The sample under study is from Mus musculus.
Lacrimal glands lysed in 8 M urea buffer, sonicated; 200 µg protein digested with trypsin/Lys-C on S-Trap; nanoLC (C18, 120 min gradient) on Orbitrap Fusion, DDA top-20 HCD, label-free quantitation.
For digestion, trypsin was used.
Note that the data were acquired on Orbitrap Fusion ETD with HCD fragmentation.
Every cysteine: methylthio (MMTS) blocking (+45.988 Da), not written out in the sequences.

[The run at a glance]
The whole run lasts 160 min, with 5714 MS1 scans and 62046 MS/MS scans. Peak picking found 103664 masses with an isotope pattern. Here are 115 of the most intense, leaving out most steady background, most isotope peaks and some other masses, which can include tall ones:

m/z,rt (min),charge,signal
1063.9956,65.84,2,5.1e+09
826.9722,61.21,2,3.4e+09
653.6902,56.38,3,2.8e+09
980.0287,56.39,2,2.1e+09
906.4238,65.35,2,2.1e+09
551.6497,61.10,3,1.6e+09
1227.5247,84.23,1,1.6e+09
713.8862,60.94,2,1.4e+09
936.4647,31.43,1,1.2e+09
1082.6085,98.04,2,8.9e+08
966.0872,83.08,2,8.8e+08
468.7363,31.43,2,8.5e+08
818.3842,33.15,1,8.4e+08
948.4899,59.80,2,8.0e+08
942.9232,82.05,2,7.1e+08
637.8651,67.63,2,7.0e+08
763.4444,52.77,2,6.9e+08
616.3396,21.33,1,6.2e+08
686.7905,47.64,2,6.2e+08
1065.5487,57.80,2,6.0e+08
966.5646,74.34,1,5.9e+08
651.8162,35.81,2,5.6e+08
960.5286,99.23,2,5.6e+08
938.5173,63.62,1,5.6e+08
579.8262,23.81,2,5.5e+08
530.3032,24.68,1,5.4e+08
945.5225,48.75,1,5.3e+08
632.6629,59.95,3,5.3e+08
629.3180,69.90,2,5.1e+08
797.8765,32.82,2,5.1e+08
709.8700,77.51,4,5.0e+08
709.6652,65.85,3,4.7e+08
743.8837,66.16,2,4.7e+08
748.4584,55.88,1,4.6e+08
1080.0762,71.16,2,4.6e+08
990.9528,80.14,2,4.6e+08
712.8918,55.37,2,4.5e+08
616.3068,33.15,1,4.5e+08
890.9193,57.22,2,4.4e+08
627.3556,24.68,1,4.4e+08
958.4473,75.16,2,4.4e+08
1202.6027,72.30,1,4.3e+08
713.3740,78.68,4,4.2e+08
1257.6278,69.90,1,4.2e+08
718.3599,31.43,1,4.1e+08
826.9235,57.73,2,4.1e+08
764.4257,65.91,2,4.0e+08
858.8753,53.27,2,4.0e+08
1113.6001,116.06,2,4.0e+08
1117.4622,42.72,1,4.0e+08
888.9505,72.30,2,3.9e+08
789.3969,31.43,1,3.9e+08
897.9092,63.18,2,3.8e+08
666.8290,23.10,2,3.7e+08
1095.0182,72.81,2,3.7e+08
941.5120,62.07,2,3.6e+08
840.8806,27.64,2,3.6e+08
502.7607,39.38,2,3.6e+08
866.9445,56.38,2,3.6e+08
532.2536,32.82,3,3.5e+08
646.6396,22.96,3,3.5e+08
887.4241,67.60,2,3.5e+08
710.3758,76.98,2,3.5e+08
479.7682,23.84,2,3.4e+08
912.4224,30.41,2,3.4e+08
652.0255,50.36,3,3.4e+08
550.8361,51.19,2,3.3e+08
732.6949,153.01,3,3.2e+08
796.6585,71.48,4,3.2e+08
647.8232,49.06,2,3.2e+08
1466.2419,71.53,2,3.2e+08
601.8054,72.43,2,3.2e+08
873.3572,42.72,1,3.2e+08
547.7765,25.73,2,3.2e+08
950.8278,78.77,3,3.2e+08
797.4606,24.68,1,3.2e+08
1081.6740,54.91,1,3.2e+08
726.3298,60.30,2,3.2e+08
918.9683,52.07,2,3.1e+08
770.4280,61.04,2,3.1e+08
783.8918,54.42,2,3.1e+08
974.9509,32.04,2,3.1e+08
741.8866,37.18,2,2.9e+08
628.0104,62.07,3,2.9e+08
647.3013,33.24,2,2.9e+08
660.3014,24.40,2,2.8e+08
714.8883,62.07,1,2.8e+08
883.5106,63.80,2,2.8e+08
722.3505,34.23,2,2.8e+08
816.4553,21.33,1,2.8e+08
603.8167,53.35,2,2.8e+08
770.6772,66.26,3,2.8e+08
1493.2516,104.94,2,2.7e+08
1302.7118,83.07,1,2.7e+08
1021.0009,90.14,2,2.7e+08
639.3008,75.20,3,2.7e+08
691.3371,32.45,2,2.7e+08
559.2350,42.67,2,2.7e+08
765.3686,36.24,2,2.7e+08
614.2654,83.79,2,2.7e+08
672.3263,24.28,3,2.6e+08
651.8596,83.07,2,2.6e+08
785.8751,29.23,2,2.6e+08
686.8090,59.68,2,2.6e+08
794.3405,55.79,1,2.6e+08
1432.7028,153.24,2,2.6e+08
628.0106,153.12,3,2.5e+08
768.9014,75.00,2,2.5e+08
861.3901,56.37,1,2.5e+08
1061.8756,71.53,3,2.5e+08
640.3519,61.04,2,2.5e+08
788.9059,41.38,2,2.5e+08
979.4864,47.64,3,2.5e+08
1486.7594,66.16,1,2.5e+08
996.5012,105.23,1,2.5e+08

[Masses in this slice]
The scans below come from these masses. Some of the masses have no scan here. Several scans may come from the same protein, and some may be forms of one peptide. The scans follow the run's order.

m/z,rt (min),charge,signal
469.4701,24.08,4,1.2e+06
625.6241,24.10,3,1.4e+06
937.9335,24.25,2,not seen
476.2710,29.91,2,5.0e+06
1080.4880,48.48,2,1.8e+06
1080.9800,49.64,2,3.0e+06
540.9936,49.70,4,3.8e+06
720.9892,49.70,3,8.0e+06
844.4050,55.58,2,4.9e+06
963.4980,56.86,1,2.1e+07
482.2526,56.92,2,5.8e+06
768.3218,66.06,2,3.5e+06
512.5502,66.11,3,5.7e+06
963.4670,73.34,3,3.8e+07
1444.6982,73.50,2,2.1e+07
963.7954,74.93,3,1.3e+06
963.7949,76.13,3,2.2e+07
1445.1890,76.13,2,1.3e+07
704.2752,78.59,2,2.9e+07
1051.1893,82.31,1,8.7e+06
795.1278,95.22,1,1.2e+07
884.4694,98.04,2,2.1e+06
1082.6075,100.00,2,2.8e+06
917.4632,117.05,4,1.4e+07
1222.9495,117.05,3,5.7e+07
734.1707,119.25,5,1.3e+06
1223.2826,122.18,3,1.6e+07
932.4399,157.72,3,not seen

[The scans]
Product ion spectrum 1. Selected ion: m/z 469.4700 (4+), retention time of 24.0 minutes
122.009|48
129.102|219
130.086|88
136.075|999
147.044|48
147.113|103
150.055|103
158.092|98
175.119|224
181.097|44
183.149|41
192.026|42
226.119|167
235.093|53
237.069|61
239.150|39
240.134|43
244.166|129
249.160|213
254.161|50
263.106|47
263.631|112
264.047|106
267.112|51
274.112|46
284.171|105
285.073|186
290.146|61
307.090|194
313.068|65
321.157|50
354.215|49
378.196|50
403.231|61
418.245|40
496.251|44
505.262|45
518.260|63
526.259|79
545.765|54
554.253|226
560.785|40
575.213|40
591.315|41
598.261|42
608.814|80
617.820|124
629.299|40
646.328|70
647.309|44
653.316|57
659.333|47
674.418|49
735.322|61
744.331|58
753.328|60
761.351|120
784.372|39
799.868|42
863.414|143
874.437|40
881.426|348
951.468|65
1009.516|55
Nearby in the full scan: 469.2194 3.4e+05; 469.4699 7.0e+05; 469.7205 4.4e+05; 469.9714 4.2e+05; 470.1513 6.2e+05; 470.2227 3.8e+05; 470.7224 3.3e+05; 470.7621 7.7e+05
Peptide candidates:
1) YLCNTPQKPNDRDHK (prob. 0.99)
Labelled peaks: y1 +K at 147.11 | y2 +H at 284.17 | y6 at 784.37 | y7 +P at 881.43 | y8 +K at 1009.52 | y8++ at 505.26 | y10++ +PQ at 617.82 | y13++ +CNT at 799.87 | y1-H2O at 129.10 | y1-NH3 at 130.09 | y7-H2O at 863.41 | y8-H2O++ at 496.25 | y9-NH3++ at 560.79 | y10-H2O++ at 608.81 | y11-H2O++ at 659.33 | a2 at 249.16 | internal-PQ at 226.12 | internal-CN at 264.05 | internal-PQK at 354.22 | internal-PNDRD at 598.26 | internal-PNDRDH at 735.32 | imm Y at 136.08

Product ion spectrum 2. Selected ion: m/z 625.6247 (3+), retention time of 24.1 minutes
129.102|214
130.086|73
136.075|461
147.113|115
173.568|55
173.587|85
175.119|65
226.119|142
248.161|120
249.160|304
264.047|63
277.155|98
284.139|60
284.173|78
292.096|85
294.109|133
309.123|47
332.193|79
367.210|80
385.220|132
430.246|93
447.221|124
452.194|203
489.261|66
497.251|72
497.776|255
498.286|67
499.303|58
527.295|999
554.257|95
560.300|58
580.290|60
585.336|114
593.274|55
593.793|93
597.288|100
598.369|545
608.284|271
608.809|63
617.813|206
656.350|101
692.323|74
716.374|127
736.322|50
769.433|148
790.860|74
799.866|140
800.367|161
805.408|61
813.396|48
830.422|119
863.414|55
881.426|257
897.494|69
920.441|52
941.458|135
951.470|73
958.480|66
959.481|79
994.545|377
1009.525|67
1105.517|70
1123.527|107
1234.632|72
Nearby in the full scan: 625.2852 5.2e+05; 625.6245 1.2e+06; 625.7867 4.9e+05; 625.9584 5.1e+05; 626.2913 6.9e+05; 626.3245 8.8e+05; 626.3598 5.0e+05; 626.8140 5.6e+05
The same neutral mass as scan 1, in a different charge state and at about the same time. The peaks in common include scan 1's y1, y2, y7, y8, y10++ and y13++.
Peptide candidates:
1) YLCNTPQKPNDRDHK (prob. 0.90)
Labelled peaks: y1 +K at 147.11 | y2 +H at 284.17 | y7 at 881.43 | y8 +K at 1009.53 | y10 +PQ at 1234.63 | y10++ at 617.81 | y13++ +CNT at 799.87 | b2 +YL at 277.16 | y1-H2O at 129.10 | y1-NH3 at 130.09 | y7-H2O at 863.41 | y10-H2O++ at 608.81 | y13-H2O++ at 790.86 | a2 at 249.16 | imm Y at 136.08 | y13++ isotope at 800.37

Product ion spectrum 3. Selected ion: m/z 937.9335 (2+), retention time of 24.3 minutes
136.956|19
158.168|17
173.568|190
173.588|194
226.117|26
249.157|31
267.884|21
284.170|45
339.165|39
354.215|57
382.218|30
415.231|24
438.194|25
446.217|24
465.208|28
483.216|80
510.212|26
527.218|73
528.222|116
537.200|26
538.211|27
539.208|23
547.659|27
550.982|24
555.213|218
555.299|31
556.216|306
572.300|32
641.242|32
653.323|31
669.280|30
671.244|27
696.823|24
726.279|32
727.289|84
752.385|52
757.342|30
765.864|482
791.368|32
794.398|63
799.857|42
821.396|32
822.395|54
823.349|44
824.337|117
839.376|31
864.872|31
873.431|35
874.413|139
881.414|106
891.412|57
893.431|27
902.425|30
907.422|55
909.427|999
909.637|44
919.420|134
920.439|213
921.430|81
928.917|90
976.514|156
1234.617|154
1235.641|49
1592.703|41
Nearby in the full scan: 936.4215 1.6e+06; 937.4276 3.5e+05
Same neutral mass as scan 2, in a different charge state and at about the same time. Shared peaks include scan 2's y2, y7, y10 and y13++.
Peptide candidates:
1) YLCNTPQKPNDRDHK (prob. 0.90)
Labelled peaks: y2 +HK at 284.17 | y4 +RD at 555.30 | y7 +PND at 881.41 | y10 +PQK at 1234.62 | y13++ +CNT at 799.86 | b5 at 641.24 | b14++ at 864.87 | a2 at 249.16 | prec-H2O++ at 928.92

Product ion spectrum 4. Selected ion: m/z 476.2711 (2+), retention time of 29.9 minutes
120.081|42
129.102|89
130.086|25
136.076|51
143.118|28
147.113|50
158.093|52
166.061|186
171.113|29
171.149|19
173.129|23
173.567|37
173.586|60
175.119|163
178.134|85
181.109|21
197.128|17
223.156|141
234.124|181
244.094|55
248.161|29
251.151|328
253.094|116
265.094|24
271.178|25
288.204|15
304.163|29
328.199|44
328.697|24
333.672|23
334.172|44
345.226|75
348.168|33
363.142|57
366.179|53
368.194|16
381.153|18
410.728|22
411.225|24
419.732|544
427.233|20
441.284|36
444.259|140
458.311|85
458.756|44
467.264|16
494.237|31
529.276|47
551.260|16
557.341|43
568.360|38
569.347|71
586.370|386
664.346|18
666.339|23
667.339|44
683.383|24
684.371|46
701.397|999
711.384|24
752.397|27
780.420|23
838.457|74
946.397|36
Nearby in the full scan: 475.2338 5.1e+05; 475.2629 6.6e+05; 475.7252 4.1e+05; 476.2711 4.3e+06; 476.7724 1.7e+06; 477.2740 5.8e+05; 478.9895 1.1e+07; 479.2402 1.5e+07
Peptide candidates:
1) LHDQLGLR (prob. 0.99)
Labelled peaks: y1 +R at 175.12 | y2 +L at 288.20 | y3 +G at 345.23 | y4 +L at 458.31 | y5 +Q at 586.37 | y6 +D at 701.40 | y7 +H at 838.46 | y7++ at 419.73 | b2 +LH at 251.15 | b3 +D at 366.18 | b4 +Q at 494.24 | b5++ +L at 304.16 | b6 +G at 664.35 | y1-NH3 at 158.09 | y2-NH3 at 271.18 | y3-NH3 at 328.20 | y4-NH3 at 441.28 | y5-NH3 at 569.35 | y6-H2O at 683.38 | y6-NH3 at 684.37 | y7-H2O++ at 410.73 | b3-H2O at 348.17 | a2 at 223.16 | prec-H2O++ at 467.26 | internal-LG-CO at 143.12 | internal-LG at 171.11 | internal-DQ at 244.09 | internal-HD at 253.09 | internal-HDQ at 381.15

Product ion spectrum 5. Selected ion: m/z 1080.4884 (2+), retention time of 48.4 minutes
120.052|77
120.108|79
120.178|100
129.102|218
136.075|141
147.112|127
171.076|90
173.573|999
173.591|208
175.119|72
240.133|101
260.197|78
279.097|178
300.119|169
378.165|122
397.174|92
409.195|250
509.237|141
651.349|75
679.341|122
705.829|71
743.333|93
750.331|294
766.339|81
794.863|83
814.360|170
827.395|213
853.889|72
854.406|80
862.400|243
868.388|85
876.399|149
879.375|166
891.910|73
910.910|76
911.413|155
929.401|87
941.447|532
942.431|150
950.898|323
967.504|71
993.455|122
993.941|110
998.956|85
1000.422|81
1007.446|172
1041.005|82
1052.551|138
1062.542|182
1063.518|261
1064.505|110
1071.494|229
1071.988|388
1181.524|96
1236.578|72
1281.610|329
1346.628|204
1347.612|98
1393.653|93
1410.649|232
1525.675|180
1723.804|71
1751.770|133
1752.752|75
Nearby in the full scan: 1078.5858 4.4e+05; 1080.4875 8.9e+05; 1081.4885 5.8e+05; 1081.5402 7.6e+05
Peptide candidates:
1) YDVEKDEPVRDANGYCIK (prob. 0.99)
Labelled peaks: y1 +K at 147.11 | y2 +I at 260.20 | y3 +C at 409.20 | y6 +NGY at 743.33 | y7 +A at 814.36 | y11 at 1281.61 | y12 +E at 1410.65 | y12++ at 705.83 | y13 +D at 1525.68 | y14++ +K at 827.40 | y15++ +E at 891.91 | y16++ +V at 941.45 | y17++ +D at 998.96 | b2 +YD at 279.10 | b3 +V at 378.17 | b6 +EKD at 750.33 | b7 +E at 879.38 | b11 at 1346.63 | b14++ +ANG at 794.86 | b15 +Y at 1751.77 | b15++ at 876.40 | b16++ +C at 950.90 | b17++ +I at 1007.45 | y1-H2O at 129.10 | a15 at 1723.80 | prec-H2O++ at 1071.49 | prec-NH3++ at 1071.99 | imm Y at 136.08

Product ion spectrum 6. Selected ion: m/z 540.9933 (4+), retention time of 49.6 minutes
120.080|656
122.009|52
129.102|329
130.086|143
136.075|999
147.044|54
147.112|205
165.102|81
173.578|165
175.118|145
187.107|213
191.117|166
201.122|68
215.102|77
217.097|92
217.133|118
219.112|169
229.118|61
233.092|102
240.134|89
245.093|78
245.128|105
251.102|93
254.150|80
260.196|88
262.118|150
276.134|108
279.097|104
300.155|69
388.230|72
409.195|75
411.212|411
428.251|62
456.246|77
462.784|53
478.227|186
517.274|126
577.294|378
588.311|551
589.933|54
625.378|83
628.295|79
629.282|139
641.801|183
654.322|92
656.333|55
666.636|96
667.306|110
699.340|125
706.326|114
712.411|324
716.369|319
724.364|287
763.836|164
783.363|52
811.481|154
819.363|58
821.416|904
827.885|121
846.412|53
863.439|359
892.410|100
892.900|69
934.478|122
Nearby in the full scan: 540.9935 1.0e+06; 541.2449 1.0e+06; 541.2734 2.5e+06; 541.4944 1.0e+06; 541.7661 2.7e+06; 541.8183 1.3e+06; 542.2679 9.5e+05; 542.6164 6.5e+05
Against scan 5, the neutral mass is about 0.98 Da heavier. Shared peaks include scan 5's b2, y1, y2 and y3. Shifted by that mass, divided by the ion's charge: scan 5's y12++ to 706.33, y14++ to 827.89, y15++ to 892.41.
Peptide candidates:
1) YDVEKDEPVRDAN[Deamidated]GYCIK (prob. 0.90)
Labelled peaks: y1 +K at 147.11 | y2 +I at 260.20 | y3 +C at 409.20 | y5 +GY at 629.28 | y11++ at 641.80 | y12++ +E at 706.33 | y13++ +D at 763.84 | y14++ +K at 827.89 | y15++ +E at 892.41 | y16+++ +V at 628.30 | y17+++ +D at 666.64 | b2 +YD at 279.10 | y1-H2O at 129.10 | y1-NH3 at 130.09 | y14-NH3++ at 819.36 | a2 at 251.10 | internal-PVRDAN[Deamidated] at 654.32 | imm Y at 136.08

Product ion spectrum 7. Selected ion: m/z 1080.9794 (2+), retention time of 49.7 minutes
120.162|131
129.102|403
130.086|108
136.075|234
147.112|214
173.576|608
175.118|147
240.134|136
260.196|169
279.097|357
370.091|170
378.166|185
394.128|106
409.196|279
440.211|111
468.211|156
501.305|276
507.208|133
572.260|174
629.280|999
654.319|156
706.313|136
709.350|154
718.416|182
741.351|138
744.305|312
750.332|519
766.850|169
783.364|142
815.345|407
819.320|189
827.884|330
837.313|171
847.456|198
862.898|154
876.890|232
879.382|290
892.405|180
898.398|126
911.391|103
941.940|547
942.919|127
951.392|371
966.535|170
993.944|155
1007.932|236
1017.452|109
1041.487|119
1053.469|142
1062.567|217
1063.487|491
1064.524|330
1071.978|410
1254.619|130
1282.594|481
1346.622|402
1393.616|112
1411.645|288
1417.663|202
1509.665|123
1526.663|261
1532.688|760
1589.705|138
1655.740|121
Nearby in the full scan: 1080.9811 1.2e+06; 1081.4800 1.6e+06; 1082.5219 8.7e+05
The same neutral mass as scan 6, in a different charge state and at about the same time. Recurring here: that scan's b2, y1, y2, y3, y5, y12++, y14++ and y15++.
Peptide candidates:
1) YDVEKDEPVRDAN[Deamidated]GYCIK (prob. 0.98)
Labelled peaks: y1 +K at 147.11 | y2 +I at 260.20 | y3 +C at 409.20 | y4 +Y at 572.26 | y5 +G at 629.28 | y6 +N[Deamidated] at 744.31 | y7 +A at 815.35 | y11 at 1282.59 | y12 +E at 1411.65 | y12++ at 706.31 | y13 +D at 1526.66 | y14++ +K at 827.88 | y15++ +E at 892.41 | y16++ +V at 941.94 | b2 +YD at 279.10 | b3 +V at 378.17 | b4 +E at 507.21 | b6 +KD at 750.33 | b7 +E at 879.38 | b11 at 1346.62 | b12 +A at 1417.66 | b13 +N[Deamidated] at 1532.69 | b13++ at 766.85 | b14 +G at 1589.71 | b15++ +Y at 876.89 | b16++ +C at 951.39 | b17++ +I at 1007.93 | y1-H2O at 129.10 | y1-NH3 at 130.09 | y12-H2O at 1393.62 | prec-H2O++ at 1071.98 | internal-GYC at 370.09 | internal-PVRDAN[Deamidated] at 654.32 | imm Y at 136.08

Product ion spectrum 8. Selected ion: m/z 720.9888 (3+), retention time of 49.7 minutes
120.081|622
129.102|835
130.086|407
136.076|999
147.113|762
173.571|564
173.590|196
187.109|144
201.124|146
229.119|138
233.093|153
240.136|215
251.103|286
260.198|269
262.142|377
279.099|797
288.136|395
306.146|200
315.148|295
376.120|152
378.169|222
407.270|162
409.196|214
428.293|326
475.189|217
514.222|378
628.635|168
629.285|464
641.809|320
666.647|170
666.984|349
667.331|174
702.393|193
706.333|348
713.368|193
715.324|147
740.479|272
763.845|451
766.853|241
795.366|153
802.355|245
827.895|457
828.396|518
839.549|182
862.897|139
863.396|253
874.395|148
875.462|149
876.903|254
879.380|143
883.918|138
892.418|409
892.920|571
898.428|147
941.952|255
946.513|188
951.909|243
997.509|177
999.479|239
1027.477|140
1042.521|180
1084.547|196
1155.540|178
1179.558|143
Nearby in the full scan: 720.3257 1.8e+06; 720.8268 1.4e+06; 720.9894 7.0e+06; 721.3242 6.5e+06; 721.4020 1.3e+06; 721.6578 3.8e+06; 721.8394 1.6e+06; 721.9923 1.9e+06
Same neutral mass as scan 7, in a different charge state and at about the same time. The peaks in common include scan 7's b15++, y1, y2, y3, y5, y14++, y15++ and y16++.
Peptide candidates:
1) YDVEKDEPVRDAN[Deamidated]GYCIK (prob. 0.95)
Labelled peaks: y1 +K at 147.11 | y2 +I at 260.20 | y3 +C at 409.20 | y5 +GY at 629.29 | y5++ at 315.15 | y11++ at 641.81 | y12++ +E at 706.33 | y13++ +D at 763.85 | y14++ +K at 827.90 | y15++ +E at 892.42 | y16++ +V at 941.95 | y17++ +D at 999.48 | y17+++ at 666.65 | b2 +YD at 279.10 | b3 +V at 378.17 | b7 at 879.38 | b13++ at 766.85 | b14++ +G at 795.37 | b15++ +Y at 876.90 | y1-H2O at 129.10 | y1-NH3 at 130.09 | a2 at 251.10 | prec-NH3+++ at 715.32 | internal-VE-CO at 201.12 | internal-VE at 229.12 | imm Y at 136.08 | y17+++ isotope at 666.98 | y14++ isotope at 828.40 | y15++ isotope at 892.92

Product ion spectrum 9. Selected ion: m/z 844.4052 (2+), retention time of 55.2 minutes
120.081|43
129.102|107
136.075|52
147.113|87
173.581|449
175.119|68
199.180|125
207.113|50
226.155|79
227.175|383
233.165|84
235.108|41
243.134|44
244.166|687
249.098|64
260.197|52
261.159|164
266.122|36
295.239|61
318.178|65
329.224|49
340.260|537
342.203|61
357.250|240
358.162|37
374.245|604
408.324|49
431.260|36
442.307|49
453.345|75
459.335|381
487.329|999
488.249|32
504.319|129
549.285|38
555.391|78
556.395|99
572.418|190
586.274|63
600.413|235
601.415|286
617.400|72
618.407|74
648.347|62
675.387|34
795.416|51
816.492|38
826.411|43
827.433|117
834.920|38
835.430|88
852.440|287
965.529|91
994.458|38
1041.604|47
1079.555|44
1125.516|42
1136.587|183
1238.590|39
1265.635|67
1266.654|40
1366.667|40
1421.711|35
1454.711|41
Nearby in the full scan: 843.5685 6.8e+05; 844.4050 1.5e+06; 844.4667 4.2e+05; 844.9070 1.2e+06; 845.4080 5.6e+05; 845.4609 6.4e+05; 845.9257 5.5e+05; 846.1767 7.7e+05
Peptide candidates:
1) YASTEGNIGFVNYPR (prob. 0.90)
Labelled peaks: y1 +R at 175.12 | y4 +NYP at 549.29 | y5 +V at 648.35 | y6 +F at 795.42 | y7 +G at 852.44 | y8 +I at 965.53 | y9 +N at 1079.56 | y10 +G at 1136.59 | y11 +E at 1265.64 | y12 +T at 1366.67 | b2 +YA at 235.11 | a2 at 207.11 | imm F at 120.08 | imm Y at 136.08

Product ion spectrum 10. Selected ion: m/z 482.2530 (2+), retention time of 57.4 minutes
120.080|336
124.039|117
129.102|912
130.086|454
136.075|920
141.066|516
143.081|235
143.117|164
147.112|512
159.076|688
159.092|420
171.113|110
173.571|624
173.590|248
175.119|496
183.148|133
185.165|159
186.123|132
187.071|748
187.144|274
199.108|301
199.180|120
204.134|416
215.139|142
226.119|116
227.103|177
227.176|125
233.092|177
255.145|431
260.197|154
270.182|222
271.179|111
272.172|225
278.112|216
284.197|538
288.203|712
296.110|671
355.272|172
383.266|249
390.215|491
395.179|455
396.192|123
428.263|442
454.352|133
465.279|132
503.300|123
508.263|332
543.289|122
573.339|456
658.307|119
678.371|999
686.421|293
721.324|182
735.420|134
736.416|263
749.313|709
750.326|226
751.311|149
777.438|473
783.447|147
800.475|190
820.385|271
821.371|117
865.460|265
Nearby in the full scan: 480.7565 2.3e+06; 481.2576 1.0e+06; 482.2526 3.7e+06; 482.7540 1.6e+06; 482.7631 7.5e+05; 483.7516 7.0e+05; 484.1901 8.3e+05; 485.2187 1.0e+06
Peptide candidates:
1) GEVGLLVCK (prob. 0.99)
Labelled peaks: y1 +K at 147.11 | y2 +C at 296.11 | y3 +V at 395.18 | y4 +L at 508.26 | y6 +GL at 678.37 | y7 +V at 777.44 | b2 +GE at 187.07 | y1-H2O at 129.10 | y1-NH3 at 130.09 | a2 at 159.08 | internal-VGL at 270.18 | internal-GLL at 284.20 | internal-VGLL at 383.27

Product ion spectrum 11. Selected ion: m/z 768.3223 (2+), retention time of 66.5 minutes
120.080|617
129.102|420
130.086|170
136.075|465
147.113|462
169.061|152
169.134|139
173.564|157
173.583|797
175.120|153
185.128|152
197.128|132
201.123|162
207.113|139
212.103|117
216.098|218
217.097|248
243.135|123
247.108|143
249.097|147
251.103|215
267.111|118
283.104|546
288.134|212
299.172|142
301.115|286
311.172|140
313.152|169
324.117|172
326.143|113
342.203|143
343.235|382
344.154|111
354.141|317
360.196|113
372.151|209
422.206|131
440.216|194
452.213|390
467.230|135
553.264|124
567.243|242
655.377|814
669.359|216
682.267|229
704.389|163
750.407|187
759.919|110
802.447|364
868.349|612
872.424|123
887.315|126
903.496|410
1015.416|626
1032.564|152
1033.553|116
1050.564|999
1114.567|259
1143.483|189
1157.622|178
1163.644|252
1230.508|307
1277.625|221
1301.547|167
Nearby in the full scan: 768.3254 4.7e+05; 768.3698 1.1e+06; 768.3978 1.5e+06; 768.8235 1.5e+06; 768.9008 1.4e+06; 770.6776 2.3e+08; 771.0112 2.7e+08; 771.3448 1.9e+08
Peptide candidates:
1) FSASQFWDDCRK (prob. 0.99)
Labelled peaks: y1 +K at 147.11 | y3 +CR at 452.21 | y4 +D at 567.24 | y5 +D at 682.27 | y6 +W at 868.35 | y7 +F at 1015.42 | y8 +Q at 1143.48 | y9 +S at 1230.51 | y10 +A at 1301.55 | y1-H2O at 129.10 | y1-NH3 at 130.09 | b2-H2O at 217.10 | b3-H2O at 288.13 | a2 at 207.11 | imm F at 120.08

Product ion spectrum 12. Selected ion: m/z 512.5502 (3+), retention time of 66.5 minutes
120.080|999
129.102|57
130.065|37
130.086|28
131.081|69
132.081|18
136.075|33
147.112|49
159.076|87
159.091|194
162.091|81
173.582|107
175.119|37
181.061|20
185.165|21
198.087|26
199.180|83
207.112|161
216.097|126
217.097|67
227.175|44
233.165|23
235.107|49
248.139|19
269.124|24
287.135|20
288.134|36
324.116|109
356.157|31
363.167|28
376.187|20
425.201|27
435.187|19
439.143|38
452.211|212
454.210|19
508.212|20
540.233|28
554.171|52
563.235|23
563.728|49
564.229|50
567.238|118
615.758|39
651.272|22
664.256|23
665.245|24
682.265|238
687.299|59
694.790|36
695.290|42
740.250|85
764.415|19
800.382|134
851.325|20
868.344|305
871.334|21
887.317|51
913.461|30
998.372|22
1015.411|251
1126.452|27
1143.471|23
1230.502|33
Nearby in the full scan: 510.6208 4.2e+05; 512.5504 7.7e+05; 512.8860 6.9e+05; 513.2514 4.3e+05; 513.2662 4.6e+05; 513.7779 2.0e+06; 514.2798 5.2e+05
Same neutral mass as scan 11, at another charge and at about the same time. Recurring here: that scan's y1, y3, y4, y5, y6, y7, y8 and y9.
Peptide candidates:
1) FSASQFWDDCRK (prob. 0.99)
Labelled peaks: y1 +K at 147.11 | y3 +CR at 452.21 | y4 +D at 567.24 | y5 +D at 682.27 | y6 +W at 868.34 | y7 +F at 1015.41 | y7++ at 508.21 | y8 +Q at 1143.47 | y9 +S at 1230.50 | y9++ at 615.76 | y10++ +A at 651.27 | y11++ +S at 694.79 | b2 +FS at 235.11 | y1-H2O at 129.10 | y1-NH3 at 130.09 | y3-NH3 at 435.19 | y5-H2O at 664.26 | y6-NH3 at 851.33 | y8-NH3 at 1126.45 | y8-H2O++ at 563.24 | y8-NH3++ at 563.73 | b2-H2O at 217.10 | b3-H2O at 288.13 | a2 at 207.11 | internal-SA-CO at 131.08 | internal-SA at 159.08 | internal-SQ-H2O at 198.09 | internal-SQ at 216.10 | internal-ASQ-H2O at 269.12 | internal-ASQ at 287.14 | internal-SQF at 363.17 | imm F at 120.08 | imm W at 159.09 | y8-NH3++ isotope at 564.23 | y11++ isotope at 695.29

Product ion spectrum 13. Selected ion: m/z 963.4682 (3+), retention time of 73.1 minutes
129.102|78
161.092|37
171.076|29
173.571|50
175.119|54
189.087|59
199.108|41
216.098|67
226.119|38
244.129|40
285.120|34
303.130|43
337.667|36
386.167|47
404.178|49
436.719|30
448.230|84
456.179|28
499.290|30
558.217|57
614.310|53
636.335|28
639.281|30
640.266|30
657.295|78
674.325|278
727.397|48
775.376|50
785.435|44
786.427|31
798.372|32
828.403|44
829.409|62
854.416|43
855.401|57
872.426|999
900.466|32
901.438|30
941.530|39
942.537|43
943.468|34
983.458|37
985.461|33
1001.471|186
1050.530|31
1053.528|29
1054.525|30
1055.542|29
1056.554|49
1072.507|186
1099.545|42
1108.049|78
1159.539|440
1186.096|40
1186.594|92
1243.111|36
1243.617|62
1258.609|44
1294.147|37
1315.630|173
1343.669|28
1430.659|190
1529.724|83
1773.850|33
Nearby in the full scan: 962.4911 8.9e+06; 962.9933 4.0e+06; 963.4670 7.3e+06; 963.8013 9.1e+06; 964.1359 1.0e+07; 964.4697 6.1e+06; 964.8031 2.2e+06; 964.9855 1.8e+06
Peptide candidates:
1) TSNTNGVDTILDKVDGVSAEPTPESWR (prob. 0.99)
Labelled peaks: y1 +R at 175.12 | y3 +SW at 448.23 | y5 +PE at 674.33 | y5++ at 337.67 | y6 +T at 775.38 | y7 +P at 872.43 | y7++ at 436.72 | y8 +E at 1001.47 | y9 +A at 1072.51 | y10 +S at 1159.54 | y11 +V at 1258.61 | y12 +G at 1315.63 | y13 +D at 1430.66 | y14 +V at 1529.72 | y15++ +K at 829.41 | y17++ +LD at 943.47 | y19++ +TI at 1050.53 | y22++ +GVD at 1186.10 | y23++ +N at 1243.11 | b2 +TS at 189.09 | b3 +N at 303.13 | b4 +T at 404.18 | b22++ at 1108.05 | y7-H2O at 854.42 | y7-NH3 at 855.40 | y8-H2O at 983.46 | b2-H2O at 171.08 | b3-H2O at 285.12 | b4-H2O at 386.17 | b6-NH3 at 558.22 | b10-H2O at 985.46 | a2 at 161.09 | internal-PT at 199.11 | internal-NT at 216.10 | internal-DK at 244.13 | y22++ isotope at 1186.59 | y23++ isotope at 1243.62

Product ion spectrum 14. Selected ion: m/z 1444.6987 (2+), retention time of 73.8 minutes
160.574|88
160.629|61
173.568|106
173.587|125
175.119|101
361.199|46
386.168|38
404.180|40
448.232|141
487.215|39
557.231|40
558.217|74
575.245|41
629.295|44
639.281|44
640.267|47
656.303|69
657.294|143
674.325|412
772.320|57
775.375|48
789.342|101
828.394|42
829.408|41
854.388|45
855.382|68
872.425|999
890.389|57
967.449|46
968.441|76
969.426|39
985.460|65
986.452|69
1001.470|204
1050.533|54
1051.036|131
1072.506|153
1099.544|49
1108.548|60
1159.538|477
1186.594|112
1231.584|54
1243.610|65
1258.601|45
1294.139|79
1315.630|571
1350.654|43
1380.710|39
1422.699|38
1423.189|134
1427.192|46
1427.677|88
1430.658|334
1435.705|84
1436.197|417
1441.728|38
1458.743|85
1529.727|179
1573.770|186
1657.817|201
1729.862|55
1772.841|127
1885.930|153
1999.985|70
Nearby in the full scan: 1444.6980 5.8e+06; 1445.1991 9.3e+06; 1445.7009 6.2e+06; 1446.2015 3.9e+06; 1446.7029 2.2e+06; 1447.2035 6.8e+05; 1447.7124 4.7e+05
The same neutral mass as scan 13, at another charge. Shared peaks include that scan's y9, y10, y11, y12, y13, y14, y15++ and y19++.
Peptide candidates:
1) TSNTNGVDTILDKVDGVSAEPTPESWR (prob. 0.99)
Labelled peaks: y1 +R at 175.12 | y2 +W at 361.20 | y3 +S at 448.23 | y5 +PE at 674.33 | y6 +T at 775.38 | y7 +P at 872.43 | y8 +E at 1001.47 | y9 +A at 1072.51 | y10 +S at 1159.54 | y11 +V at 1258.60 | y12 +G at 1315.63 | y13 +D at 1430.66 | y14 +V at 1529.73 | y15 +K at 1657.82 | y15++ at 829.41 | y16 +D at 1772.84 | y17 +L at 1885.93 | y19++ +TI at 1050.53 | y25++ at 1350.65 | b4 at 404.18 | b6 +NG at 575.25 | b8 +VD at 789.34 | b9 +T at 890.39 | b12 +ILD at 1231.58 | b14 +KV at 1458.74 | b15 +D at 1573.77 | b17 +GV at 1729.86 | b4-H2O at 386.17 | b6-H2O at 557.23 | b6-NH3 at 558.22 | b7-H2O at 656.30 | b7-NH3 at 657.29 | b8-NH3 at 772.32 | b10-H2O at 985.46 | b10-NH3 at 986.45 | b14-NH3 at 1441.73 | prec-H2O++ at 1435.71 | prec-NH3++ at 1436.20 | y19++ isotope at 1051.04

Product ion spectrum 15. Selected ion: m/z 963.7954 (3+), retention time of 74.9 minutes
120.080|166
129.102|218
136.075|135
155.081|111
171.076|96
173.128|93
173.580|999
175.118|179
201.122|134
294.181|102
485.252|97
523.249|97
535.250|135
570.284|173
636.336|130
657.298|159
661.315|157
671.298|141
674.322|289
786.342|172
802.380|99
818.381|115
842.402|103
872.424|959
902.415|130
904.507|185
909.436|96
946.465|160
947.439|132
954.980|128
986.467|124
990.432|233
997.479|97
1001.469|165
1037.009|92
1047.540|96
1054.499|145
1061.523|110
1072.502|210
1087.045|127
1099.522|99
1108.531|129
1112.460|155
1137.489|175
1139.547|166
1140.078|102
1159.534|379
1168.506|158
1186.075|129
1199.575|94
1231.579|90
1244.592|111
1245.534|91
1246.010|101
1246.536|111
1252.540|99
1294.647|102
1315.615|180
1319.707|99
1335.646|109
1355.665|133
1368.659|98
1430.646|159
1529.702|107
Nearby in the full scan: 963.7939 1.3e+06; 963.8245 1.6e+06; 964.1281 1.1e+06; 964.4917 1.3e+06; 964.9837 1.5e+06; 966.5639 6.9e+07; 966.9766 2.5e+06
Compared with scan 14, this peptide measures about 0.98 Da heavier. Shared peaks include scan 14's y5, y7, y8, y9, y10, y12, y13 and y14.
Peptide candidates:
1) TSNTN[Deamidated]GVDTILDKVDGVSAEPTPESWR (prob. 0.70)
2) TSN[Deamidated]TNGVDTILDKVDGVSAEPTPESWR (prob. 0.10)
Labelled peaks, taking the likeliest candidate: y1 +R at 175.12 | y5 at 674.32 | y7 +PT at 872.42 | y8 +E at 1001.47 | y9 +A at 1072.50 | y10 +S at 1159.53 | y12 +GV at 1315.62 | y13 +D at 1430.65 | y14 +V at 1529.70 | y22++ at 1186.08 | b18++ at 909.44 | b22++ at 1108.53 | y5-NH3 at 657.30 | y9-H2O at 1054.50 | b2-H2O at 171.08 | b11-H2O at 1099.52

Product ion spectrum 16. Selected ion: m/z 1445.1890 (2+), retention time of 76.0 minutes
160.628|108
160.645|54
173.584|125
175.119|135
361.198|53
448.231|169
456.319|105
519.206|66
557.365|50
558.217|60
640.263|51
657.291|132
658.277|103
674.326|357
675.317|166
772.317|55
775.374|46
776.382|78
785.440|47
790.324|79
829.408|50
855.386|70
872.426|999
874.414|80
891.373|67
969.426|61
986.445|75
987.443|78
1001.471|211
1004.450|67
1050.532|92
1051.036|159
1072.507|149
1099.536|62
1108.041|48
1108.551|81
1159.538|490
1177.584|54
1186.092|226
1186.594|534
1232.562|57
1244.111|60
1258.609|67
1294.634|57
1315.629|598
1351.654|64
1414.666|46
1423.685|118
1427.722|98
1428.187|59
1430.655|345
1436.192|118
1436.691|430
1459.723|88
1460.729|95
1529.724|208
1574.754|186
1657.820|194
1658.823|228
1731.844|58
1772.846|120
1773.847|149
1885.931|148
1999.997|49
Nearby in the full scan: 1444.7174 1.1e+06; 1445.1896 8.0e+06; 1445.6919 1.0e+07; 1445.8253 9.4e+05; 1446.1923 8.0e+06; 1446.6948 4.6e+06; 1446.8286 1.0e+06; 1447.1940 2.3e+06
Relative to scan 14, this peptide measures about 0.98 Da heavier. The peaks in common include scan 14's y12, y13, y14, y15, y15++, y16, y17 and y19++. Shifted by that mass: scan 14's b8 to 790.32, b9 to 891.37, b12 to 1232.56, b14 to 1459.72, b15 to 1574.75.
Peptide candidates:
1) TSNTN[Deamidated]GVDTILDKVDGVSAEPTPESWR (prob. 0.85)
2) TSN[Deamidated]TNGVDTILDKVDGVSAEPTPESWR (prob. 0.10)
Labelled peaks, taking the likeliest candidate: y1 +R at 175.12 | y2 +W at 361.20 | y3 +S at 448.23 | y5 +PE at 674.33 | y6 +T at 775.37 | y7 +P at 872.43 | y8 +E at 1001.47 | y9 +A at 1072.51 | y10 +S at 1159.54 | y11 +V at 1258.61 | y12 +G at 1315.63 | y13 +D at 1430.66 | y14 +V at 1529.72 | y15 +K at 1657.82 | y15++ at 829.41 | y16 +D at 1772.85 | y17 +L at 1885.93 | y19++ +TI at 1050.53 | y20++ +D at 1108.04 | y22++ +GV at 1186.09 | b5 at 519.21 | b8 +GVD at 790.32 | b9 +T at 891.37 | b10 +I at 1004.45 | b12 +LD at 1232.56 | b14 +KV at 1459.72 | b15 +D at 1574.75 | y22-NH3++ at 1177.58 | b6-H2O at 558.22 | b8-H2O at 772.32 | b10-H2O at 986.45 | b11-H2O at 1099.54 | prec-H2O++ at 1436.19 | prec-NH3++ at 1436.69 | b10-H2O isotope at 987.44 | y19++ isotope at 1051.04 | y20++ isotope at 1108.55 | y22++ isotope at 1186.59 | b14 isotope at 1460.73 | y15 isotope at 1658.82 | y16 isotope at 1773.85

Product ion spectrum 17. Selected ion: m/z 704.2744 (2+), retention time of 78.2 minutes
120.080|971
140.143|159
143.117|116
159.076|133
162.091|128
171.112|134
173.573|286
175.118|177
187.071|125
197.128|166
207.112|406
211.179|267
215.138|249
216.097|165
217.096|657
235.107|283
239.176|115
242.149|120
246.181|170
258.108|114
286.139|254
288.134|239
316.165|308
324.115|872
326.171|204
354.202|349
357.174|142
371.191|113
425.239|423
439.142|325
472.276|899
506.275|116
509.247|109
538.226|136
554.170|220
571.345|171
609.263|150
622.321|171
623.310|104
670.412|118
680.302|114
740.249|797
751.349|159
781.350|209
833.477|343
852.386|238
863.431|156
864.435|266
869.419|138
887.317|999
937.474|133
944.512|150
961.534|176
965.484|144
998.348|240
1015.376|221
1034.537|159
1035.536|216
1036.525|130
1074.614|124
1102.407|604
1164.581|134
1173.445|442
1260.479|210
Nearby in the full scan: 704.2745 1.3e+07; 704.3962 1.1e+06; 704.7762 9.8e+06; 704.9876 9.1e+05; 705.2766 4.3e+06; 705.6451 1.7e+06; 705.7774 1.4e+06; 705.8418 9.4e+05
Relative to scan 12, this peptide measures about 128.09 Da lighter. Shared peaks include scan 12's b2. Shifted by that mass: scan 12's y3 to 324.12 (y2 here), y4 to 439.14 (y3 here), y5 to 554.17 (y4 here), y6 to 740.25 (y5 here), y7 to 887.32 (y6 here).
Peptide candidates:
1) FSASQFWDDCR (prob. 0.99)
Labelled peaks: y1 +R at 175.12 | y2 +C at 324.12 | y3 +D at 439.14 | y4 +D at 554.17 | y5 +W at 740.25 | y6 +F at 887.32 | y7 +Q at 1015.38 | y8 +S at 1102.41 | y9 +A at 1173.45 | y10 +S at 1260.48 | b2 +FS at 235.11 | y7-NH3 at 998.35 | b2-H2O at 217.10 | b3-H2O at 288.13 | a2 at 207.11 | internal-SA at 159.08 | internal-SQ at 216.10 | imm F at 120.08
Another precursor seems to contribute: FSVLQYVVPEVK (2+, m/z 704.40): y2 at 246.18 | y4 at 472.28 | y5 at 571.35 | y6 at 670.41 | y7 at 833.48 | y8 at 961.53 | y9 at 1074.61

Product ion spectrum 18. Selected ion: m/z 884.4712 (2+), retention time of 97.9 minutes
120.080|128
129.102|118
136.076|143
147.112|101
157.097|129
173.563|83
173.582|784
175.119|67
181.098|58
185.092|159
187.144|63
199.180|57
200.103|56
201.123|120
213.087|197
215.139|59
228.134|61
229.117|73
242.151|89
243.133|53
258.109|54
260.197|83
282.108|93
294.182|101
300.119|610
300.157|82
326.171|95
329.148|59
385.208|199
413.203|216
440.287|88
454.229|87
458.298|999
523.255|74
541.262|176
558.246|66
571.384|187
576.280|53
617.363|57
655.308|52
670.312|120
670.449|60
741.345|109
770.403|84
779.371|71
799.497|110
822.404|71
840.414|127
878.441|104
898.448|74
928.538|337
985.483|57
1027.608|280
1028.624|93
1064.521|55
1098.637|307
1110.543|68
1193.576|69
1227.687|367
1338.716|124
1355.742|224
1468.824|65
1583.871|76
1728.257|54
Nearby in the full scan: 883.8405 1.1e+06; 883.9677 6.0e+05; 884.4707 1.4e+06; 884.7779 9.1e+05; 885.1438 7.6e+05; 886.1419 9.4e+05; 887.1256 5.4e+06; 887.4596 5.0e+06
Peptide candidates:
1) SPDLQEAVEEVLPTLK (prob. 0.99)
Labelled peaks: y1 +K at 147.11 | y2 +L at 260.20 | y4 +PT at 458.30 | y5 +L at 571.38 | y6 +V at 670.45 | y7 +E at 799.50 | y8 +E at 928.54 | y9 +V at 1027.61 | y10 +A at 1098.64 | y11 +E at 1227.69 | y12 +Q at 1355.74 | y13 +L at 1468.82 | y14 +D at 1583.87 | b2 +SP at 185.09 | b3 +D at 300.12 | b4 +L at 413.20 | b5 +Q at 541.26 | b6 +E at 670.31 | b7 +A at 741.35 | b8 +V at 840.41 | y1-H2O at 129.10 | y4-H2O at 440.29 | y12-NH3 at 1338.72 | b3-H2O at 282.11 | b5-H2O at 523.26 | b8-H2O at 822.40 | a2 at 157.10 | a4 at 385.21 | internal-TL-CO at 187.14 | internal-DL-CO at 201.12 | internal-PD at 213.09 | internal-TL at 215.14 | internal-DL at 229.12 | internal-LQ at 242.15 | internal-QE at 258.11 | internal-EAV at 300.16 | internal-PDL at 326.17 | internal-QEA at 329.15 | internal-PDLQ at 454.23

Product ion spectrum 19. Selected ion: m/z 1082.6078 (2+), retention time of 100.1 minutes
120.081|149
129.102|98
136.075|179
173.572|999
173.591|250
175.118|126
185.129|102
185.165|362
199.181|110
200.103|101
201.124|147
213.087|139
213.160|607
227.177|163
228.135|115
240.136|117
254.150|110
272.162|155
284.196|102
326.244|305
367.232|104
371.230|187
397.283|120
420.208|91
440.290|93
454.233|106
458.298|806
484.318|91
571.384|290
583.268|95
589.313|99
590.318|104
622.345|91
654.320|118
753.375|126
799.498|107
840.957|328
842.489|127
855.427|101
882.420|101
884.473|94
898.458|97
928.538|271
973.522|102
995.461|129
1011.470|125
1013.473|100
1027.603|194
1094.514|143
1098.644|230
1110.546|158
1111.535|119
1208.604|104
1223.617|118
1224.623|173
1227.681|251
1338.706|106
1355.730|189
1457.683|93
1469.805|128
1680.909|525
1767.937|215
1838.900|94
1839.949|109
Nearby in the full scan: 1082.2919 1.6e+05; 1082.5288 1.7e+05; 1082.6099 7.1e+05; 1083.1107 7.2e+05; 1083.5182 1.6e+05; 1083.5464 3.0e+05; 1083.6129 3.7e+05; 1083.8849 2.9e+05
Compared with scan 18, the neutral mass is about 396.27 Da heavier. Shared peaks include scan 18's y4, y5, y7, y8, y9, y10, y11 and y12.
Peptide candidates:
1) VLLASPDLQEAVEEVLPTLK (prob. 0.99)
Labelled peaks: y4 at 458.30 | y5 +L at 571.38 | y7 +EV at 799.50 | y8 +E at 928.54 | y9 +V at 1027.60 | y10 +A at 1098.64 | y11 +E at 1227.68 | y12 +Q at 1355.73 | y15 +PDL at 1680.91 | y15++ at 840.96 | y16 +S at 1767.94 | y16++ at 884.47 | b2 +VL at 213.16 | b3 +L at 326.24 | b4 +A at 397.28 | b5 +S at 484.32 | y1-H2O at 129.10 | y4-H2O at 440.29 | y12-NH3 at 1338.71 | a2 at 185.17 | internal-LA at 185.13 | internal-LL-CO at 199.18 | internal-PD at 213.09 | internal-LL at 227.18 | internal-LAS-H2O at 254.15 | internal-LAS at 272.16 | internal-PDLQ at 454.23

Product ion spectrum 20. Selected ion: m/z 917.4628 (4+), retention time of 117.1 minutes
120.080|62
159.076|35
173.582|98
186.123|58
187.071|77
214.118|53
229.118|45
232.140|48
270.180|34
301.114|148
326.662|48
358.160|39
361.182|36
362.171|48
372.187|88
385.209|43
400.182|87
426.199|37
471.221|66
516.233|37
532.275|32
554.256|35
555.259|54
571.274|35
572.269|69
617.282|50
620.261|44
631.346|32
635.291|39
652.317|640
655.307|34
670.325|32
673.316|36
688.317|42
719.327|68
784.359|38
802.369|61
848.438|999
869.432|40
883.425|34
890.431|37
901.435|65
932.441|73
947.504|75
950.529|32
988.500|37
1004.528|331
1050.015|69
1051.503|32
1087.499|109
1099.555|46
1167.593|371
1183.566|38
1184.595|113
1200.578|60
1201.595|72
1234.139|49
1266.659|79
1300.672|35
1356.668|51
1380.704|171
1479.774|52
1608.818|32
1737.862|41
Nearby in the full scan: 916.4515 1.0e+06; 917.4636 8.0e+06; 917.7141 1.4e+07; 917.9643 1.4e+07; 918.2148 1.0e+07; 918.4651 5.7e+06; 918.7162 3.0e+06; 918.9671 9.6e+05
Peptide candidates:
1) GENVATTEVADIVGLVDFVEEVNVYGVPVPGHEGR (prob. 0.99)
Labelled peaks: y2 +GR at 232.14 | y3 +E at 361.18 | y5 +GH at 555.26 | y6 +P at 652.32 | y6++ at 326.66 | y8 +PV at 848.44 | y9 +V at 947.50 | y10 +G at 1004.53 | y11 +Y at 1167.59 | y12 +V at 1266.66 | y13 +N at 1380.70 | y14 +V at 1479.77 | y15 +E at 1608.82 | y16 +E at 1737.86 | y16++ at 869.43 | y19++ +DFV at 1050.02 | y20++ +V at 1099.56 | y22++ +GL at 1184.60 | y23++ +V at 1234.14 | b2 +GE at 187.07 | b3 +N at 301.11 | b4 +V at 400.18 | b5 +A at 471.22 | b6 +T at 572.27 | b7 +T at 673.32 | b8 +E at 802.37 | b9 +V at 901.44 | b11 +AD at 1087.50 | b12 +I at 1200.58 | b14 +VG at 1356.67 | y6-NH3 at 635.29 | b6-H2O at 554.26 | b7-H2O at 655.31 | b9-H2O at 883.43 | a2 at 159.08 | a4 at 372.19 | internal-NV-CO at 186.12 | internal-NV at 214.12 | internal-EV at 229.12 | internal-IVG at 270.18 | internal-VEE at 358.16 | internal-VDF at 362.17 | internal-DIVG at 385.21 | imm F at 120.08

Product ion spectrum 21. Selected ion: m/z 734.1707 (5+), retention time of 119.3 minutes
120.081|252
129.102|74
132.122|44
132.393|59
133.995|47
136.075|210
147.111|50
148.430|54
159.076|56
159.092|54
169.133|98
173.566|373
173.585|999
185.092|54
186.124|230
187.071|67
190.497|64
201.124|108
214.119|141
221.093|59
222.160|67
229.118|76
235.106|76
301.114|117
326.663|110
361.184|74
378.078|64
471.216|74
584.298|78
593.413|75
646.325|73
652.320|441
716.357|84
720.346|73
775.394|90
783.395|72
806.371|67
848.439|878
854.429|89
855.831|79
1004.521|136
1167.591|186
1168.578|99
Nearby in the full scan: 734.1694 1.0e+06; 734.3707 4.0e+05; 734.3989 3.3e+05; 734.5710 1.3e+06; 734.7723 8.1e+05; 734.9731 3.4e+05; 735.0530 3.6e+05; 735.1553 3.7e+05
Same neutral mass as scan 20, at another charge, but 2 min later. The peaks in common include scan 20's b3, b5, y3, y6, y6++, y8, y10 and y11.
Peptide candidates:
1) GENVATTEVADIVGLVDFVEEVNVYGVPVPGHEGR (prob. 0.60)
Labelled peaks: y3 +EGR at 361.18 | y6 +PGH at 652.32 | y6++ at 326.66 | y8 +PV at 848.44 | y10 +GV at 1004.52 | y11 +Y at 1167.59 | y11++ at 584.30 | b2 +GE at 187.07 | b3 +N at 301.11 | b5 +VA at 471.22 | a2 at 159.08 | internal-NV-CO at 186.12 | internal-EV-CO at 201.12 | internal-NV at 214.12 | internal-YG at 221.09 | internal-EV at 229.12 | imm F at 120.08 | imm Y at 136.08

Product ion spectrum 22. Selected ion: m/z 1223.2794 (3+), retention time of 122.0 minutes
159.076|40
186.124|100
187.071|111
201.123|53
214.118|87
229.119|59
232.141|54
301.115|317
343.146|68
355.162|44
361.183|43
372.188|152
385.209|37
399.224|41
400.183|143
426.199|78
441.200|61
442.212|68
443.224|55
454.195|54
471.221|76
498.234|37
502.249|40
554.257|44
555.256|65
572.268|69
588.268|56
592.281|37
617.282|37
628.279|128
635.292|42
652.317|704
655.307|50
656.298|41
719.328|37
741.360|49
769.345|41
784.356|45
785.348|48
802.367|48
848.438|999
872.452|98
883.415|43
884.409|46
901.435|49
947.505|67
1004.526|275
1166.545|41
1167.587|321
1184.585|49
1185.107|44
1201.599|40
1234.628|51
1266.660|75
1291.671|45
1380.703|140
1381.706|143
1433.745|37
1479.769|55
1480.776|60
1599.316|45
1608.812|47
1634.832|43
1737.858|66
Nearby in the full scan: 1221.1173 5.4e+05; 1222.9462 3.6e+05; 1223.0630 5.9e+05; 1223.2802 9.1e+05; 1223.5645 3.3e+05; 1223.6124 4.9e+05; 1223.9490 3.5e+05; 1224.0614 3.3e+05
Peptide candidates:
1) GENVATTEVADIVGLVDFVEEVNVYGVPVPGHEGR picked at isotope +1 (prob. 0.30)
Labelled peaks: y2 +GR at 232.14 | y3 +E at 361.18 | y6 +PGH at 652.32 | y8 +PV at 848.44 | y9 +V at 947.51 | y10 +G at 1004.53 | y11 +Y at 1167.59 | y12 +V at 1266.66 | y13 +N at 1380.70 | y14 +V at 1479.77 | y15 +E at 1608.81 | y16 +E at 1737.86 | b2 +GE at 187.07 | b3 +N at 301.12 | b4 +V at 400.18 | b5 +A at 471.22 | b6 +T at 572.27 | b9 +TEV at 901.44 | y6-NH3 at 635.29 | b5-NH3 at 454.20 | b6-H2O at 554.26 | b7-H2O at 655.31 | b9-H2O at 883.42 | a2 at 159.08 | a4 at 372.19 | a5 at 443.22 | internal-NV-CO at 186.12 | internal-EV-CO at 201.12 | internal-NV at 214.12 | internal-EV at 229.12 | internal-DIVG at 385.21 | internal-VADI at 399.22 | b6-H2O isotope at 555.26 | y13 isotope at 1381.71 | y14 isotope at 1480.78

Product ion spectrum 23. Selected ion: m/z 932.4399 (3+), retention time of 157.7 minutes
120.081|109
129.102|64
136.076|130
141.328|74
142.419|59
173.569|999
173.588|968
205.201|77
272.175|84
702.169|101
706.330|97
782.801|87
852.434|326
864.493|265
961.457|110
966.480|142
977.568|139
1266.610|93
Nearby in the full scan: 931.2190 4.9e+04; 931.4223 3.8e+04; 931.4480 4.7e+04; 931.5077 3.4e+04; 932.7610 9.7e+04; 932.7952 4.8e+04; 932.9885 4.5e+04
Peptide candidates:
1) FGDIHVYEFYASTEGNIGFVNYPR (prob. 0.60)
Labelled peaks: y2 +PR at 272.18 | y7 at 852.43 | b8 at 961.46 | b12-H2O++ at 706.33 | imm F at 120.08 | imm Y at 136.08

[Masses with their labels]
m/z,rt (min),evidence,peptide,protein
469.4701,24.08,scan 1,YLCNTPQKPNDRDHK,Slc27a2
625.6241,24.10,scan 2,YLCNTPQKPNDRDHK,Slc27a2
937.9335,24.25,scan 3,YLCNTPQKPNDRDHK,Slc27a2
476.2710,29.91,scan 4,LHDQLGLR,Slc27a2
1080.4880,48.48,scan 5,YDVEKDEPVRDANGYCIK,Slc27a2
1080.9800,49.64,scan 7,YDVEKDEPVRDAN[Deamidated]GYCIK,Slc27a2
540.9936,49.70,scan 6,YDVEKDEPVRDAN[Deamidated]GYCIK,Slc27a2
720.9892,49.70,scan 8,YDVEKDEPVRDAN[Deamidated]GYCIK,Slc27a2
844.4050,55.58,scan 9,YASTEGNIGFVNYPR,Slc27a2
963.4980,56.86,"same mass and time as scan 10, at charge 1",GEVGLLVCK,Slc27a2
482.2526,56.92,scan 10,GEVGLLVCK,Slc27a2
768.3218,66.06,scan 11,FSASQFWDDCRK,Slc27a2
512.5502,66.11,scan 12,FSASQFWDDCRK,Slc27a2
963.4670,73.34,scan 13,TSNTNGVDTILDKVDGVSAEPTPESWR,Slc27a2
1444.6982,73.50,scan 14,TSNTNGVDTILDKVDGVSAEPTPESWR,Slc27a2
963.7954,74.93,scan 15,TSNTN[Deamidated]GVDTILDKVDGVSAEPTPESWR (site uncertain),Slc27a2
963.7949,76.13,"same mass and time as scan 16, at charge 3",TSNTN[Deamidated]GVDTILDKVDGVSAEPTPESWR (site uncertain),Slc27a2
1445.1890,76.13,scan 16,TSNTN[Deamidated]GVDTILDKVDGVSAEPTPESWR (site uncertain),Slc27a2
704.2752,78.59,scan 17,FSASQFWDDCR,Slc27a2
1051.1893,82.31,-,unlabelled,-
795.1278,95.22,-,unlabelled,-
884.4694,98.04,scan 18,SPDLQEAVEEVLPTLK,Slc27a2
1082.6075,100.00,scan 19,VLLASPDLQEAVEEVLPTLK,Slc27a2
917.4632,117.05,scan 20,GENVATTEVADIVGLVDFVEEVNVYGVPVPGHEGR,Slc27a2
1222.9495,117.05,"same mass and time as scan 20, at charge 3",GENVATTEVADIVGLVDFVEEVNVYGVPVPGHEGR,Slc27a2
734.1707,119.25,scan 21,GENVATTEVADIVGLVDFVEEVNVYGVPVPGHEGR (uncertain),"Slc27a2, if the peptide is right"
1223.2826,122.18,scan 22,GENVATTEVADIVGLVDFVEEVNVYGVPVPGHEGR picked at isotope +1 (only a guess),"Slc27a2, if the peptide is right"
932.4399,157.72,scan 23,FGDIHVYEFYASTEGNIGFVNYPR (uncertain),"Slc27a2, if the peptide is right"

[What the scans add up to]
- Scans 1, 2, 3, 4, 5, 6, 7, 8, 9, 10, 11, 12, 13, 14, 15, 16, 17, 18, 19 and 20: 11 peptides of Long-chain fatty acid transport protein 2 (Slc27a2, O35488). These scans cover residues 95-102, 154-173, 185-211, 292-303, 318-332, 362-376, 399-416, 420-428 and 489-523 of its 620 residues. Scans 21, 22 and 23 may belong here too.